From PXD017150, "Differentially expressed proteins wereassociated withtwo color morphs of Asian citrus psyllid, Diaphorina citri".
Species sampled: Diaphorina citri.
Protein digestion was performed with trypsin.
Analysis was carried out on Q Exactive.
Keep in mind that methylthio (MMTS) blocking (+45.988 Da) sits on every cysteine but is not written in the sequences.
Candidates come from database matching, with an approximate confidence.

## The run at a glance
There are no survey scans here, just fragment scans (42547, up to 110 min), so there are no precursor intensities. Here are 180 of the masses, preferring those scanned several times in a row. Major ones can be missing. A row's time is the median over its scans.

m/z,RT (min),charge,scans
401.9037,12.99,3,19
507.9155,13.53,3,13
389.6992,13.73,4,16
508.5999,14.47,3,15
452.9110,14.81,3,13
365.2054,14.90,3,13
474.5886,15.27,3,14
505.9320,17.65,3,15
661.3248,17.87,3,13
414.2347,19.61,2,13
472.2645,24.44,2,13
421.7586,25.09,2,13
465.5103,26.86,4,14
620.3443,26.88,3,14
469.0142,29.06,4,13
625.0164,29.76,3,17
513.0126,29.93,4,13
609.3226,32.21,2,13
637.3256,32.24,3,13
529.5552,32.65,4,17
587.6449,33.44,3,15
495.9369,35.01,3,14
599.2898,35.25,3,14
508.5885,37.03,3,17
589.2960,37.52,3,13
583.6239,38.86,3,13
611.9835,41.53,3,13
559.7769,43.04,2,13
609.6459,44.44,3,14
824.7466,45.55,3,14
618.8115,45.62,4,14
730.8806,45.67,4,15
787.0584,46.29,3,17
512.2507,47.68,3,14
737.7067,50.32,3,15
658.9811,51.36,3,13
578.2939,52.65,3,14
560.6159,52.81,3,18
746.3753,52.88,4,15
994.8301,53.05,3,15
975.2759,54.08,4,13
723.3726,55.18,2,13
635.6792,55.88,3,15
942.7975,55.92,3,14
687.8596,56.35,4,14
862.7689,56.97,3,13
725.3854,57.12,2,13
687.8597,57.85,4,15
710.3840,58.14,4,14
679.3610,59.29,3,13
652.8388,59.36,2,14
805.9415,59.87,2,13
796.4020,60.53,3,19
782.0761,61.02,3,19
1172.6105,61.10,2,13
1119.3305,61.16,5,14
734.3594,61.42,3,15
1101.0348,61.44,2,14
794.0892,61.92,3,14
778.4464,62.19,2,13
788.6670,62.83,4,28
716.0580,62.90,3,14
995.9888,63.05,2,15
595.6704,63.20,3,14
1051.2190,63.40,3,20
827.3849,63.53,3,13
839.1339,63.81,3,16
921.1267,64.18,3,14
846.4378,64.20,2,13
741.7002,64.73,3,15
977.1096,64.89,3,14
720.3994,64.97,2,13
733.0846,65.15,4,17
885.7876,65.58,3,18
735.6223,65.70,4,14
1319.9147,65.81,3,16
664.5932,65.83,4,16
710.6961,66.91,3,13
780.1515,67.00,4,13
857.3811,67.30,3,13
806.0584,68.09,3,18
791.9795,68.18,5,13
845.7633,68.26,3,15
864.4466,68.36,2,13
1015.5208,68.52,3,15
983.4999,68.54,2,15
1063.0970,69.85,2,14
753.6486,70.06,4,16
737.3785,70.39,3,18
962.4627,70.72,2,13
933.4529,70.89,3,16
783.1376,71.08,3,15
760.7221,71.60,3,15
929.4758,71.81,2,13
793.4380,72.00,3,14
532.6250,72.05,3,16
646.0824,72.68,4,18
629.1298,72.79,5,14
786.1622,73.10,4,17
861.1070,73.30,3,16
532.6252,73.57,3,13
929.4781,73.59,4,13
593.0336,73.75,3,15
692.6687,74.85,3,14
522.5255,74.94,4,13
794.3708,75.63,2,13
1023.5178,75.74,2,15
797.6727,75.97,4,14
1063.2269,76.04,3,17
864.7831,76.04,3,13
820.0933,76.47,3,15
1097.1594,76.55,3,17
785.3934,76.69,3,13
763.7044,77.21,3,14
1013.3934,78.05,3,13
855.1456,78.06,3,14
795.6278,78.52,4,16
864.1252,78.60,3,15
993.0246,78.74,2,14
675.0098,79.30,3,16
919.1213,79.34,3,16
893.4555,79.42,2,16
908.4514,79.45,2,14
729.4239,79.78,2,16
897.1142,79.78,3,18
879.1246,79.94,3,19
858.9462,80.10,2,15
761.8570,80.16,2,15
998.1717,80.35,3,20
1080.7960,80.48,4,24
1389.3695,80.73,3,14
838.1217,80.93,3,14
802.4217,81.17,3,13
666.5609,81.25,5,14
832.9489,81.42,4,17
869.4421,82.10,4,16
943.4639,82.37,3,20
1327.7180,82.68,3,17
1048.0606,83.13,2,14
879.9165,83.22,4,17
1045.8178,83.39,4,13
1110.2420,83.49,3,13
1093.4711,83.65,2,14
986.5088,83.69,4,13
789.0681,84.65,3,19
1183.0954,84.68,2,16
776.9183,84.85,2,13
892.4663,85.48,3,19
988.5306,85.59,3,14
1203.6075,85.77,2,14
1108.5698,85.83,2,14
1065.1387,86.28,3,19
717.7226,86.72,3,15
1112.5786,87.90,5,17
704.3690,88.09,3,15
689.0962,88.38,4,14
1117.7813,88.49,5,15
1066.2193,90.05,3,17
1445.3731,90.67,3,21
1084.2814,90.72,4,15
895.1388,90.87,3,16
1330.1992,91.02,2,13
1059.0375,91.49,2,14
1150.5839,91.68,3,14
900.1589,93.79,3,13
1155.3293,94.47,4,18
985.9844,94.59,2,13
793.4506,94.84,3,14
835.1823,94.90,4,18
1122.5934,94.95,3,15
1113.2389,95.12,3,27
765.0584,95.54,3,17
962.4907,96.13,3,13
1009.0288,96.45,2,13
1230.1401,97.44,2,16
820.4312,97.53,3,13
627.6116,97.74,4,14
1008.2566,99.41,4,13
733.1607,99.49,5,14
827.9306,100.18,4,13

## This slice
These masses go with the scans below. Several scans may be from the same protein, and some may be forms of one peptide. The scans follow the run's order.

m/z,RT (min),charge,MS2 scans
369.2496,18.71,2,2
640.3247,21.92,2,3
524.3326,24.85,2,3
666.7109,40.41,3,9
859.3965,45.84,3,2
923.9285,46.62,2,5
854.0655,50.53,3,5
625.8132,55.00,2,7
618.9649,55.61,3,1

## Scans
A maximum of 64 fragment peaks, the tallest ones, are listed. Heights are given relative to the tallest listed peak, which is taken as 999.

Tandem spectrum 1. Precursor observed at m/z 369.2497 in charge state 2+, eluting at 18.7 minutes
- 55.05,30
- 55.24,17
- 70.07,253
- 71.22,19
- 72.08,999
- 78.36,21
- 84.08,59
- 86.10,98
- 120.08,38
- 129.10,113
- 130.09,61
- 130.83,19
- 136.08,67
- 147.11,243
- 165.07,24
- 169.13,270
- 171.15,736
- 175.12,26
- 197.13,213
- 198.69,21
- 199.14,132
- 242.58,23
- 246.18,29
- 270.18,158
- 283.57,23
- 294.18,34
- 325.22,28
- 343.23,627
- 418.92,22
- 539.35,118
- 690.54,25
Best candidate: VVPVPVK (prob. 90%)
From: Cuticle protein 8-like (LOC103512186, A0A1S4EF94)
Peak annotations: 70.07: immonium P; 72.08: immonium V; 84.08: immonium K-NH3; 129.10: y1-H2O; 130.09: y1-NH3; 147.11: y1; 169.13: VP-CO internal; 171.15: a2; 197.13: VP internal; 199.14: b2; 246.18: y2; 270.18: y5^2; 294.18: PVP internal; 325.22: y3-H2O; 343.23: y3; 539.35: y5

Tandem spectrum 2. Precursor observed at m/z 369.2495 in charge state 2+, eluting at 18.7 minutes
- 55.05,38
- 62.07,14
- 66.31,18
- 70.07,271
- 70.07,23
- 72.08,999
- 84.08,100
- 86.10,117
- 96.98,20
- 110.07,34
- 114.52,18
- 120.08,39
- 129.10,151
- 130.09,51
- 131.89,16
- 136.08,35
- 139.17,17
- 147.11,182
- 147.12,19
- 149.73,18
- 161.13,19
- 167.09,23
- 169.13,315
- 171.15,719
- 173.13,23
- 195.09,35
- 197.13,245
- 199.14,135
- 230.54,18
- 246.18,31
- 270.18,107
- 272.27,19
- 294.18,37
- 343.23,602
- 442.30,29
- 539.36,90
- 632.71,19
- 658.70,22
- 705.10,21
The same precursor as scan 1 and at about the same time. Shared peaks include that scan's b2, y1, y2, y3 and y5^2.
Best candidate: VVPVPVK (prob. 99%)
From: Cuticle protein 8-like (LOC103512186, A0A1S4EF94)
Peak annotations: 70.07: immonium P; 72.08: immonium V; 84.08: immonium K-NH3; 129.10: y1-H2O; 130.09: y1-NH3; 147.11: y1; 169.13: VP-CO internal; 171.15: a2; 197.13: VP internal; 199.14: b2; 246.18: y2; 270.18: y5^2; 294.18: PVP internal; 343.23: y3; 442.30: y4

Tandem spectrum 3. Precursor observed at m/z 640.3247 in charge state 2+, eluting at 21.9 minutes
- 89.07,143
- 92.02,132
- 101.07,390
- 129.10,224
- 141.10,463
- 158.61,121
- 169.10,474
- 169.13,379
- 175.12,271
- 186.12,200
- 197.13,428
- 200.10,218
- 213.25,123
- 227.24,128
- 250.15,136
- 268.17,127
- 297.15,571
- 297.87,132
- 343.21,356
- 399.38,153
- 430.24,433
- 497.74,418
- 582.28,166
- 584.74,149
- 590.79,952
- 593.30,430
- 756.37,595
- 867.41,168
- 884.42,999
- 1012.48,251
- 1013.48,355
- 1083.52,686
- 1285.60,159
Best candidate: VPAQQYYSPAR (prob. 99%)
From: Cuticle protein 8-like (LOC103512186, A0A1S4EF94)
Peak annotations: 101.07: immonium Q; 141.10: PA-CO internal; 169.10: PA internal; 169.13: a2; 175.12: y1; 197.13: b2; 200.10: AQ internal; 250.15: b3-H2O; 268.17: b3; 297.15: y5^2; 343.21: y3; 430.24: y4; 497.74: y8-H2O^2; 582.28: y10-NH3^2; 590.79: y10^2; 593.30: y5; 756.37: y6; 867.41: y7-NH3; 884.42: y7; 1012.48: y8; 1083.52: y9

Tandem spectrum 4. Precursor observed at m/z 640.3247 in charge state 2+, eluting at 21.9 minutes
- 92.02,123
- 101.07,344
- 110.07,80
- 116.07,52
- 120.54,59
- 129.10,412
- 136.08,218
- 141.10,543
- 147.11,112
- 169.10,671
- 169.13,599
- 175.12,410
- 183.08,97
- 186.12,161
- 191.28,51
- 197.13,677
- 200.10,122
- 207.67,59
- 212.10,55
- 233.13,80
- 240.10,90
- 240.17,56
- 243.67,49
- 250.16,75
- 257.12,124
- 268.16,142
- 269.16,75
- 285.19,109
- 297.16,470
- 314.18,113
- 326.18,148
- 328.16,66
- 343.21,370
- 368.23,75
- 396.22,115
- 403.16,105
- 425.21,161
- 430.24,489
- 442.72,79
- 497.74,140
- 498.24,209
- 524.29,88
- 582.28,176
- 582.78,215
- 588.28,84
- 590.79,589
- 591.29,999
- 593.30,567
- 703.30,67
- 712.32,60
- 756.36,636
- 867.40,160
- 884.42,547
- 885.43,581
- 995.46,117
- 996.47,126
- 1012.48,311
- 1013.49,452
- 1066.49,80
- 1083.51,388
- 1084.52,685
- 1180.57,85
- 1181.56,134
Same precursor as scan 3 and at about the same time. Shared peaks include scan 3's y4, y5, y5^2, y6, y7, y8, y9 and y10^2.
Best candidate: VPAQQYYSPAR (prob. 99%)
From: Cuticle protein 8-like (LOC103512186, A0A1S4EF94)
Peak annotations: 101.07: immonium Q; 136.08: immonium Y; 141.10: PA-CO internal; 169.10: PA internal; 169.13: a2; 175.12: y1; 197.13: b2; 200.10: AQ internal; 240.17: a3; 250.16: b3-H2O; 257.12: QQ internal; 268.16: b3; 297.16: y5^2; 326.18: y3-NH3; 328.16: AQQ internal; 343.21: y3; 368.23: a4; 396.22: b4; 425.21: PAQQ internal; 430.24: y4; 442.72: y7^2; 497.74: y8-H2O^2; 498.24: y8-NH3^2; 524.29: b5; 582.28: y10-NH3^2; 582.78: y10-NH3^2 iso1; 588.28: PAQQY internal; 590.79: y10^2; 593.30: y5; 756.36: y6; 867.40: y7-NH3; 884.42: y7; 885.43: y7 iso1; 995.46: y8-NH3; 996.47: y8-NH3 iso1; 1012.48: y8; 1066.49: y9-NH3; 1083.51: y9; 1180.57: y10

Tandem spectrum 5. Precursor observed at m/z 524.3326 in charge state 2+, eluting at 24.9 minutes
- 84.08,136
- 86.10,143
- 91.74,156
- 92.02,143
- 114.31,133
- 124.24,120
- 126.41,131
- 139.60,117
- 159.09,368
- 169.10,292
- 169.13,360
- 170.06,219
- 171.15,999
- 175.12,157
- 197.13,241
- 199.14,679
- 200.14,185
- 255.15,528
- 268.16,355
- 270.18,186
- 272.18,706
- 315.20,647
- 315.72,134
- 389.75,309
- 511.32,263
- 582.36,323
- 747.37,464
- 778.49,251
Best candidate: VVAPVAPVPAK (prob. 99%)
From: Cuticle protein 8-like (LOC103512186, A0A1S4EF94)
Peak annotations: 84.08: immonium K-NH3; 169.10: AP internal; 169.13: PV-CO internal; 171.15: a2; 197.13: PV internal; 199.14: b2; 268.16: VAP internal; 270.18: b3; 315.20: y3; 389.75: y8^2; 511.32: y5; 582.36: y6; 778.49: y8

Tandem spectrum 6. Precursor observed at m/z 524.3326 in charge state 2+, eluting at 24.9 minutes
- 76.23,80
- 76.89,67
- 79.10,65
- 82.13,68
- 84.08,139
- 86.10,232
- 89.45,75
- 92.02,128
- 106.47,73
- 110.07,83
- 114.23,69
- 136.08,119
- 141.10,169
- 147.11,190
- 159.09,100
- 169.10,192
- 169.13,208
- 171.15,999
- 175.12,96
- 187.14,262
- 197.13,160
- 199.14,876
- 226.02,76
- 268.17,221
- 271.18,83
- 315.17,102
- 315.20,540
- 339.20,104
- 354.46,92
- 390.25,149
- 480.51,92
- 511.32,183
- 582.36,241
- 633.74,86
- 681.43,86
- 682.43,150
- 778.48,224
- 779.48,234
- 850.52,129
Same precursor as scan 5 and at about the same time. Shared peaks include that scan's b2, y3, y5, y6 and y8.
Best candidate: VVAPVAPVPAK (prob. 99%)
From: Cuticle protein 8-like (LOC103512186, A0A1S4EF94)
Peak annotations: 84.08: immonium K-NH3; 141.10: AP-CO internal; 147.11: y1; 169.10: AP internal; 169.13: PV-CO internal; 171.15: a2; 197.13: PV internal; 199.14: b2; 268.17: VAP internal; 315.20: y3; 339.20: APVA internal; 511.32: y5; 582.36: y6; 681.43: y7; 778.48: y8

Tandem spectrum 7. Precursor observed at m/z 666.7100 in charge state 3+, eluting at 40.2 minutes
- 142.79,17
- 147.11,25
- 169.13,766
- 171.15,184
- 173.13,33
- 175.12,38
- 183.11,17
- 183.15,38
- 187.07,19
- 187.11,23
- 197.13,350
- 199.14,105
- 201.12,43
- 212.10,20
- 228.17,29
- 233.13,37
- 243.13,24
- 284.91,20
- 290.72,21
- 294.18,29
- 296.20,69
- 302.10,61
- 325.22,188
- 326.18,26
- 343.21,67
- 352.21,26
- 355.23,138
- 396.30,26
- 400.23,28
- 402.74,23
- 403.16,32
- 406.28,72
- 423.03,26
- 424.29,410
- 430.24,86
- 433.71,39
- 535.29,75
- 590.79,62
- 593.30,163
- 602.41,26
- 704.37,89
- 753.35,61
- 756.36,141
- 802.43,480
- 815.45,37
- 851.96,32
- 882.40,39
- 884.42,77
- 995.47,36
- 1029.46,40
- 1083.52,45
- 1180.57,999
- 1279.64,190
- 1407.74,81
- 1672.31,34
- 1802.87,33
Relative to scan 3, this peptide measures about 718.47 Da heavier. Recurring here: that scan's y1, y3, y4, y5, y6, y7, y9 and y10^2.
Best candidate: VVPVPVKVPAQQYYSPAR (prob. 99%)
From: Cuticle protein 8-like (LOC103512186, A0A1S4EF94)
Peak annotations: 169.13: VP-CO internal; 171.15: a2; 175.12: y1; 197.13: VP internal; 199.14: b2; 228.17: VK internal; 294.18: PVP internal; 296.20: b3; 325.22: PVK internal; 326.18: y3-NH3; 343.21: y3; 424.29: VPVK internal; 430.24: y4; 433.71: y7-H2O^2; 590.79: y10^2; 593.30: y5; 704.37: y12^2; 756.36: y6; 802.43: y14^2; 851.96: y15^2; 884.42: y7; 1083.52: y9; 1180.57: y10; 1279.64: y11; 1407.74: y12

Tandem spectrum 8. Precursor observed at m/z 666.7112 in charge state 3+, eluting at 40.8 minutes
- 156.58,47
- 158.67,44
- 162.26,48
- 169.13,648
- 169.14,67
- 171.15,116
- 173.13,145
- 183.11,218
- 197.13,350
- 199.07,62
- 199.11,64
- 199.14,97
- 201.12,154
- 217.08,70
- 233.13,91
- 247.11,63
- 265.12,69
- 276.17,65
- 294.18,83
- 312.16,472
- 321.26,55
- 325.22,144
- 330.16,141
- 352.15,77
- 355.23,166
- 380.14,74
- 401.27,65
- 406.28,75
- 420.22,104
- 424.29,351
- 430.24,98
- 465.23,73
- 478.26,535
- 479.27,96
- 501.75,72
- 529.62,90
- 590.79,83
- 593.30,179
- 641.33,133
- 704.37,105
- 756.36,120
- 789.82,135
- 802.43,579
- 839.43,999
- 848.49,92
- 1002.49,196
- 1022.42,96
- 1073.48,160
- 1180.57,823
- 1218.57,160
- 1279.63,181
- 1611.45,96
The same precursor as scan 7. Recurring here: that scan's y4, y5, y6, y10, y10^2, y11, y12^2 and y14^2.
Best candidate: VVPVPVKVPAQQYYSPAR (prob. 90%)
From: Cuticle protein 8-like (LOC103512186, A0A1S4EF94)
Peak annotations: 171.15: a2; 199.14: b2; 294.18: PVP internal; 325.22: PVK internal; 424.29: VPVK internal; 430.24: y4; 590.79: y10^2; 593.30: y5; 704.37: y12^2; 756.36: y6; 802.43: y14^2; 1180.57: y10; 1279.63: y11

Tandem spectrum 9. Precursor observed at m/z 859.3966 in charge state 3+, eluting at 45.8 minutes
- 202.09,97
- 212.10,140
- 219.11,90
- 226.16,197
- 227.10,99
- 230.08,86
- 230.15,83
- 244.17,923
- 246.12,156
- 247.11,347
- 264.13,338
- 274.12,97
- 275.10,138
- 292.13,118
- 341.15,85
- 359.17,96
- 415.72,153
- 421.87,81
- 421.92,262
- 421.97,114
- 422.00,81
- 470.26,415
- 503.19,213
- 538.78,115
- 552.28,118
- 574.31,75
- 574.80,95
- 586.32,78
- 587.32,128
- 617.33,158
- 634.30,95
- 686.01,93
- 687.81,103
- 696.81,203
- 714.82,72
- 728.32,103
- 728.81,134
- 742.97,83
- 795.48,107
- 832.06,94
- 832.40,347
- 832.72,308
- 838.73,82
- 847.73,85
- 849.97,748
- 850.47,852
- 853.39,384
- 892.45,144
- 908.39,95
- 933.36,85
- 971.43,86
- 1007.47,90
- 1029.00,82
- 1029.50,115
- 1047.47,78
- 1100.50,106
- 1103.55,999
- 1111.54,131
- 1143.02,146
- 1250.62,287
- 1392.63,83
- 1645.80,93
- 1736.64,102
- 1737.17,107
Best candidate: QYGGDGKEDM[Oxidation]TKFPNFQFPEPK (prob. 90%)
From: ATP synthase-coupling factor 6, mitochondrial (LOC103507338, A0A1S3CXW6)
Peak annotations: 212.10: PN internal; 226.16: y2-H2O; 227.10: PE internal; 230.08: GGD internal; 230.15: TK internal; 244.17: y2; 264.13: a2; 274.12: b2-H2O; 275.10: b2-NH3; 292.13: b2; 359.17: FPN internal; 470.26: y4; 503.19: b5-H2O; 552.28: y9^2; 617.33: y5; 634.30: PNFQF internal; 728.81: b13-NH3^2; 853.39: p-H2O^3; 892.45: y7; 933.36: b9-NH3; 971.43: b17-H2O^2; 1103.55: y9; 1143.02: y20^2; 1250.62: y10

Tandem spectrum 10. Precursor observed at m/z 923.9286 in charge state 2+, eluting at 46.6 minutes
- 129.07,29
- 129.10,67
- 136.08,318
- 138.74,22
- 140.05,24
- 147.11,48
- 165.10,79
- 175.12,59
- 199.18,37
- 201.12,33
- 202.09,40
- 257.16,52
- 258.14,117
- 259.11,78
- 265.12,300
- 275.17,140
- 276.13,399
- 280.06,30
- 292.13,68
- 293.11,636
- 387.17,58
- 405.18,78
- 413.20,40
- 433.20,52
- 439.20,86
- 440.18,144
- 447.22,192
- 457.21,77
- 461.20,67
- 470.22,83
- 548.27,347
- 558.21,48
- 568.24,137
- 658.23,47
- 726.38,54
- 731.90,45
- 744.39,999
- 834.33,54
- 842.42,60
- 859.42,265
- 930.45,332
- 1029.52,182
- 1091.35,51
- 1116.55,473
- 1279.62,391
Best candidate: YEFQYSVADPVTGDQK (prob. 99%)
From: Cuticle protein 8-like (LOC103512186, A0A1S4EF94)
Peak annotations: 129.10: y1-H2O; 136.08: immonium Y; 147.11: y1; 201.12: VT internal; 257.16: y2-H2O; 258.14: y2-NH3; 265.12: a2; 275.17: y2; 276.13: FQ internal; 292.13: QY internal; 293.11: b2; 387.17: EFQ-H2O internal; 405.18: EFQ internal; 439.20: FQY internal; 440.18: b3; 447.22: y4; 457.21: y9-NH3^2; 470.22: PVTGD internal; 548.27: y5; 568.24: b4; 726.38: y7-H2O; 744.39: y7; 859.42: y8; 930.45: y9; 1029.52: y10; 1116.55: y11; 1279.62: y12

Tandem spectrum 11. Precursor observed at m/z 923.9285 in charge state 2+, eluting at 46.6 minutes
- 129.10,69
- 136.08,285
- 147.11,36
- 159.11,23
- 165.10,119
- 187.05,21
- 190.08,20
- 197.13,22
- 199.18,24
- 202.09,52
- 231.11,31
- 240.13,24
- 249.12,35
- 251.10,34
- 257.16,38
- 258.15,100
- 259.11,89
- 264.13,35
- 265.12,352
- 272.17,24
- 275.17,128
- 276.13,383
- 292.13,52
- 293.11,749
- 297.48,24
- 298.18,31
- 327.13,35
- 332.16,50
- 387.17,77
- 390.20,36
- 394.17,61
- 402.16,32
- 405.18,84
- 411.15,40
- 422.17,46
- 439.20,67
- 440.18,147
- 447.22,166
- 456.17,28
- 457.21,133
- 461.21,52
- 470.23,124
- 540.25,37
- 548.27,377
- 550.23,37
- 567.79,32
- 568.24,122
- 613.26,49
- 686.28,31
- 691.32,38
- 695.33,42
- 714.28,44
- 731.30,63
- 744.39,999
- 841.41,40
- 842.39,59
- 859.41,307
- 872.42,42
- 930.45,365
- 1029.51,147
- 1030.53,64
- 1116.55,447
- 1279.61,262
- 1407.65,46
The same precursor as scan 10 and at about the same time. Shared peaks include that scan's y2, y4, y5, y7, y8, y9, y11 and y12.
Best candidate: YEFQYSVADPVTGDQK (prob. 99%)
From: Cuticle protein 8-like (LOC103512186, A0A1S4EF94)
Peak annotations: 129.10: y1-H2O; 136.08: immonium Y; 147.11: y1; 197.13: PV internal; 251.10: YS internal; 257.16: y2-H2O; 258.15: y2-NH3; 264.13: QY-CO internal; 265.12: a2; 275.17: y2; 276.13: FQ internal; 292.13: QY internal; 293.11: b2; 298.18: PVT internal; 387.17: EFQ-H2O internal; 390.20: y3; 402.16: TGDQ internal; 405.18: EFQ internal; 422.17: b3-H2O; 439.20: FQY internal; 440.18: b3; 447.22: y4; 470.23: PVTGD internal; 548.27: y5; 550.23: b4-H2O; 568.24: b4; 695.33: y13-H2O^2; 714.28: b5-NH3; 731.30: b5; 744.39: y7; 841.41: y8-H2O; 842.39: y15^2; 859.41: y8; 930.45: y9; 1116.55: y11; 1279.61: y12

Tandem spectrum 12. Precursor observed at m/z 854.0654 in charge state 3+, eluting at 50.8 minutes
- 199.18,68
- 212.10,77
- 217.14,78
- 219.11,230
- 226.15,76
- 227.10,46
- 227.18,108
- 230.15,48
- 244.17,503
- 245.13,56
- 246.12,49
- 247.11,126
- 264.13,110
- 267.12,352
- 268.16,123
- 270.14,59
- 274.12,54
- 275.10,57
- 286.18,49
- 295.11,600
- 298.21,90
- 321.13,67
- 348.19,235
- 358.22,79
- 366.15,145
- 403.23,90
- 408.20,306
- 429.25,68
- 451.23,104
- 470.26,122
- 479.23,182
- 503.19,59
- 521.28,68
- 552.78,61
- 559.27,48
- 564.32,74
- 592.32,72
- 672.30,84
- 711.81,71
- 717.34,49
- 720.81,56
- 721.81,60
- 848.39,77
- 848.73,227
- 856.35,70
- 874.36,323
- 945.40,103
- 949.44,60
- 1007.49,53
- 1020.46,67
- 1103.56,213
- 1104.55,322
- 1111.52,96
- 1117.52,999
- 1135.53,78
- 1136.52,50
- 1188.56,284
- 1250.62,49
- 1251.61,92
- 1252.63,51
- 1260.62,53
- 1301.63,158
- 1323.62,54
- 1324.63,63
Compared with scan 9, the neutral mass is about 15.99 Da lighter. Recurring here: scan 9's y2, y4, y9 and y10.
Best candidate: QYGGDGKEDMTKFPNFQFPEPK (prob. 60%) / something unlisted (prob. 40%)
From: ATP synthase-coupling factor 6, mitochondrial (LOC103507338, A0A1S3CXW6), if the peptide is right
Peak annotations: 226.15: y2-H2O; 244.17: y2; 264.13: a2; 274.12: b2-H2O; 275.10: b2-NH3; 470.26: y4; 503.19: b5-H2O; 720.81: b13-NH3^2; 848.39: p-NH3^3; 848.73: p-NH3^3 iso1; 1103.56: y9; 1250.62: y10

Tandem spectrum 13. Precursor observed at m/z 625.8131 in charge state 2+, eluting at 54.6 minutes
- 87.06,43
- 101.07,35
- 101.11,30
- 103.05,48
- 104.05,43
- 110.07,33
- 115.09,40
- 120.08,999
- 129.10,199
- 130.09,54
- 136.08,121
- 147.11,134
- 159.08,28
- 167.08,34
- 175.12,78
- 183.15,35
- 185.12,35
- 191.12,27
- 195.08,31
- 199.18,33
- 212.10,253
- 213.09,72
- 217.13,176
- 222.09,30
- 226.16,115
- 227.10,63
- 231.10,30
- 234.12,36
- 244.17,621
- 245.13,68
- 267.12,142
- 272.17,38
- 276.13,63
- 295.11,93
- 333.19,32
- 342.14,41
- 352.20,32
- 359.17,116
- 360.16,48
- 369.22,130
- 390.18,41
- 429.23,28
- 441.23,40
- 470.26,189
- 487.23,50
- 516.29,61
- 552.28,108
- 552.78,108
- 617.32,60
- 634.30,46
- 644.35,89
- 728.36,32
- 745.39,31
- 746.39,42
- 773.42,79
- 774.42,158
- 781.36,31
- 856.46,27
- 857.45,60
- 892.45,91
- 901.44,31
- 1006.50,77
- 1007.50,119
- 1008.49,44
Compared with scan 9, the neutral mass is about 1325.56 Da lighter. Shared peaks include scan 9's y2, y4, y5, y7 and y9^2.
Best candidate: FPNFQFPEPK (prob. 99%)
From: ATP synthase-coupling factor 6, mitochondrial (LOC103507338, A0A1S3CXW6)
Peak annotations: 87.06: immonium N; 101.07: immonium Q; 101.11: immonium K; 120.08: immonium F; 129.10: y1-H2O; 130.09: y1-NH3; 147.11: y1; 212.10: PN internal; 217.13: a2; 226.16: y2-H2O; 227.10: PE internal; 244.17: y2; 245.13: b2; 276.13: FQ internal; 342.14: b3-NH3; 359.17: b3; 390.18: NFQ internal; 470.26: y4; 487.23: PNFQ internal; 552.28: y9^2; 552.78: y9^2 iso1; 617.32: y5; 634.30: b5; 728.36: y6-NH3; 745.39: y6; 781.36: b6; 892.45: y7; 1006.50: y8

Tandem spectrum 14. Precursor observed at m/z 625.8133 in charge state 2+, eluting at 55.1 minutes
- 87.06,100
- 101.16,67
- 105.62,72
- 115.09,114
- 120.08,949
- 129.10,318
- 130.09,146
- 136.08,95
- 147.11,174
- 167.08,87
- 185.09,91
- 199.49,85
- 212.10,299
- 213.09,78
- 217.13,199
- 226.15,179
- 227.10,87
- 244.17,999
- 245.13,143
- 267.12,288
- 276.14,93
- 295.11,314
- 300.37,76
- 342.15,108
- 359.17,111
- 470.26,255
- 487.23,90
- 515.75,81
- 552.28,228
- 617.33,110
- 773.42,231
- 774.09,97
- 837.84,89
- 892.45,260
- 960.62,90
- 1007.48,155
Same precursor as scan 13. Recurring here: scan 13's b2, b3, y1, y2, y4, y5, y7 and y9^2.
Best candidate: FPNFQFPEPK (prob. 99%)
From: ATP synthase-coupling factor 6, mitochondrial (LOC103507338, A0A1S3CXW6)
Peak annotations: 87.06: immonium N; 120.08: immonium F; 129.10: y1-H2O; 130.09: y1-NH3; 147.11: y1; 212.10: PN internal; 217.13: a2; 226.15: y2-H2O; 227.10: PE internal; 244.17: y2; 245.13: b2; 276.14: FQ internal; 342.15: b3-NH3; 359.17: b3; 470.26: y4; 487.23: PNFQ internal; 552.28: y9^2; 617.33: y5; 892.45: y7

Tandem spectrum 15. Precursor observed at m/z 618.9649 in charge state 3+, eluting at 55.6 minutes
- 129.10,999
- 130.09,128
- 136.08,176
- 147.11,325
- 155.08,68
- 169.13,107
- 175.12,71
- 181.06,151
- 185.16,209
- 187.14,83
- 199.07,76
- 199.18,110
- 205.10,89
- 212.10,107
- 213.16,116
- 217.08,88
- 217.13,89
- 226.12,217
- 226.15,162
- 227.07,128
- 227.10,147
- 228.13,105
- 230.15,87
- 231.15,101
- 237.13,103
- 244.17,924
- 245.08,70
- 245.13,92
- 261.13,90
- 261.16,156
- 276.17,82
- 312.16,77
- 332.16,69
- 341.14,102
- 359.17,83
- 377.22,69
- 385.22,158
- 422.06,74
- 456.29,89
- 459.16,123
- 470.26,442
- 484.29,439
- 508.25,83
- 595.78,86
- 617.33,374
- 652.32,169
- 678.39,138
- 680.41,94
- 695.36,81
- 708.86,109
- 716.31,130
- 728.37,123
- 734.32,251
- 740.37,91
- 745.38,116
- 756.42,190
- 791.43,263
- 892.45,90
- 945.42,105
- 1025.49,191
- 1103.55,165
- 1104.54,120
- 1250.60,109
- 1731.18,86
Relative to scan 14, the neutral mass is about 604.26 Da heavier. Recurring here: that scan's y1, y2, y4, y5 and y7.
Best candidate: EDMTKFPNFQFPEPK (prob. 99%)
From: ATP synthase-coupling factor 6, mitochondrial (LOC103507338, A0A1S3CXW6)
Peak annotations: 129.10: y1-H2O; 130.09: y1-NH3; 147.11: y1; 217.08: a2; 226.15: y2-H2O; 227.07: b2-H2O; 244.17: y2; 245.08: b2; 359.17: FPN internal; 377.22: TKF internal; 459.16: b4-H2O; 470.26: y4; 617.33: y5; 728.37: y6-NH3; 734.32: b6-H2O; 740.37: y12^2; 745.38: y6; 892.45: y7; 945.42: b8-H2O; 1103.55: y9; 1250.60: y10

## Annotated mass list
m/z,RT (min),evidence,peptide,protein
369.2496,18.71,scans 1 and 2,VVPVPVK,Cuticle protein 8-like (A0A1S4EF94)
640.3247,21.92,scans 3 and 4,VPAQQYYSPAR,Cuticle protein 8-like (A0A1S4EF94)
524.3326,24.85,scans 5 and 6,VVAPVAPVPAK,Cuticle protein 8-like (A0A1S4EF94)
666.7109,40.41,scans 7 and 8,VVPVPVKVPAQQYYSPAR,Cuticle protein 8-like (A0A1S4EF94)
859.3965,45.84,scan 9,QYGGDGKEDM[Oxidation]TKFPNFQFPEPK,"ATP synthase-coupling factor 6, mitochondrial (A0A1S3CXW6)"
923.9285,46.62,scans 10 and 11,YEFQYSVADPVTGDQK,Cuticle protein 8-like (A0A1S4EF94)
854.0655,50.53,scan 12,QYGGDGKEDMTKFPNFQFPEPK (uncertain),"ATP synthase-coupling factor 6, mitochondrial (A0A1S3CXW6), if the peptide is right"
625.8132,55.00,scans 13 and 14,FPNFQFPEPK,"ATP synthase-coupling factor 6, mitochondrial (A0A1S3CXW6)"
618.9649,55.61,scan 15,EDMTKFPNFQFPEPK,"ATP synthase-coupling factor 6, mitochondrial (A0A1S3CXW6)"

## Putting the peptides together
- Scans 1, 2, 3, 4, 5, 6, 7, 8, 10 and 11: 5 peptides of Cuticle protein 8-like (LOC103512186, A0A1S4EF94). These scans cover residues 41-56 and 129-157 of its 259 residues.
- Scans 9, 13, 14 and 15: 3 peptides of ATP synthase-coupling factor 6, mitochondrial (LOC103507338, A0A1S3CXW6). These scans cover residues 77-98 of its 106 residues. Scan 12 may belong here too.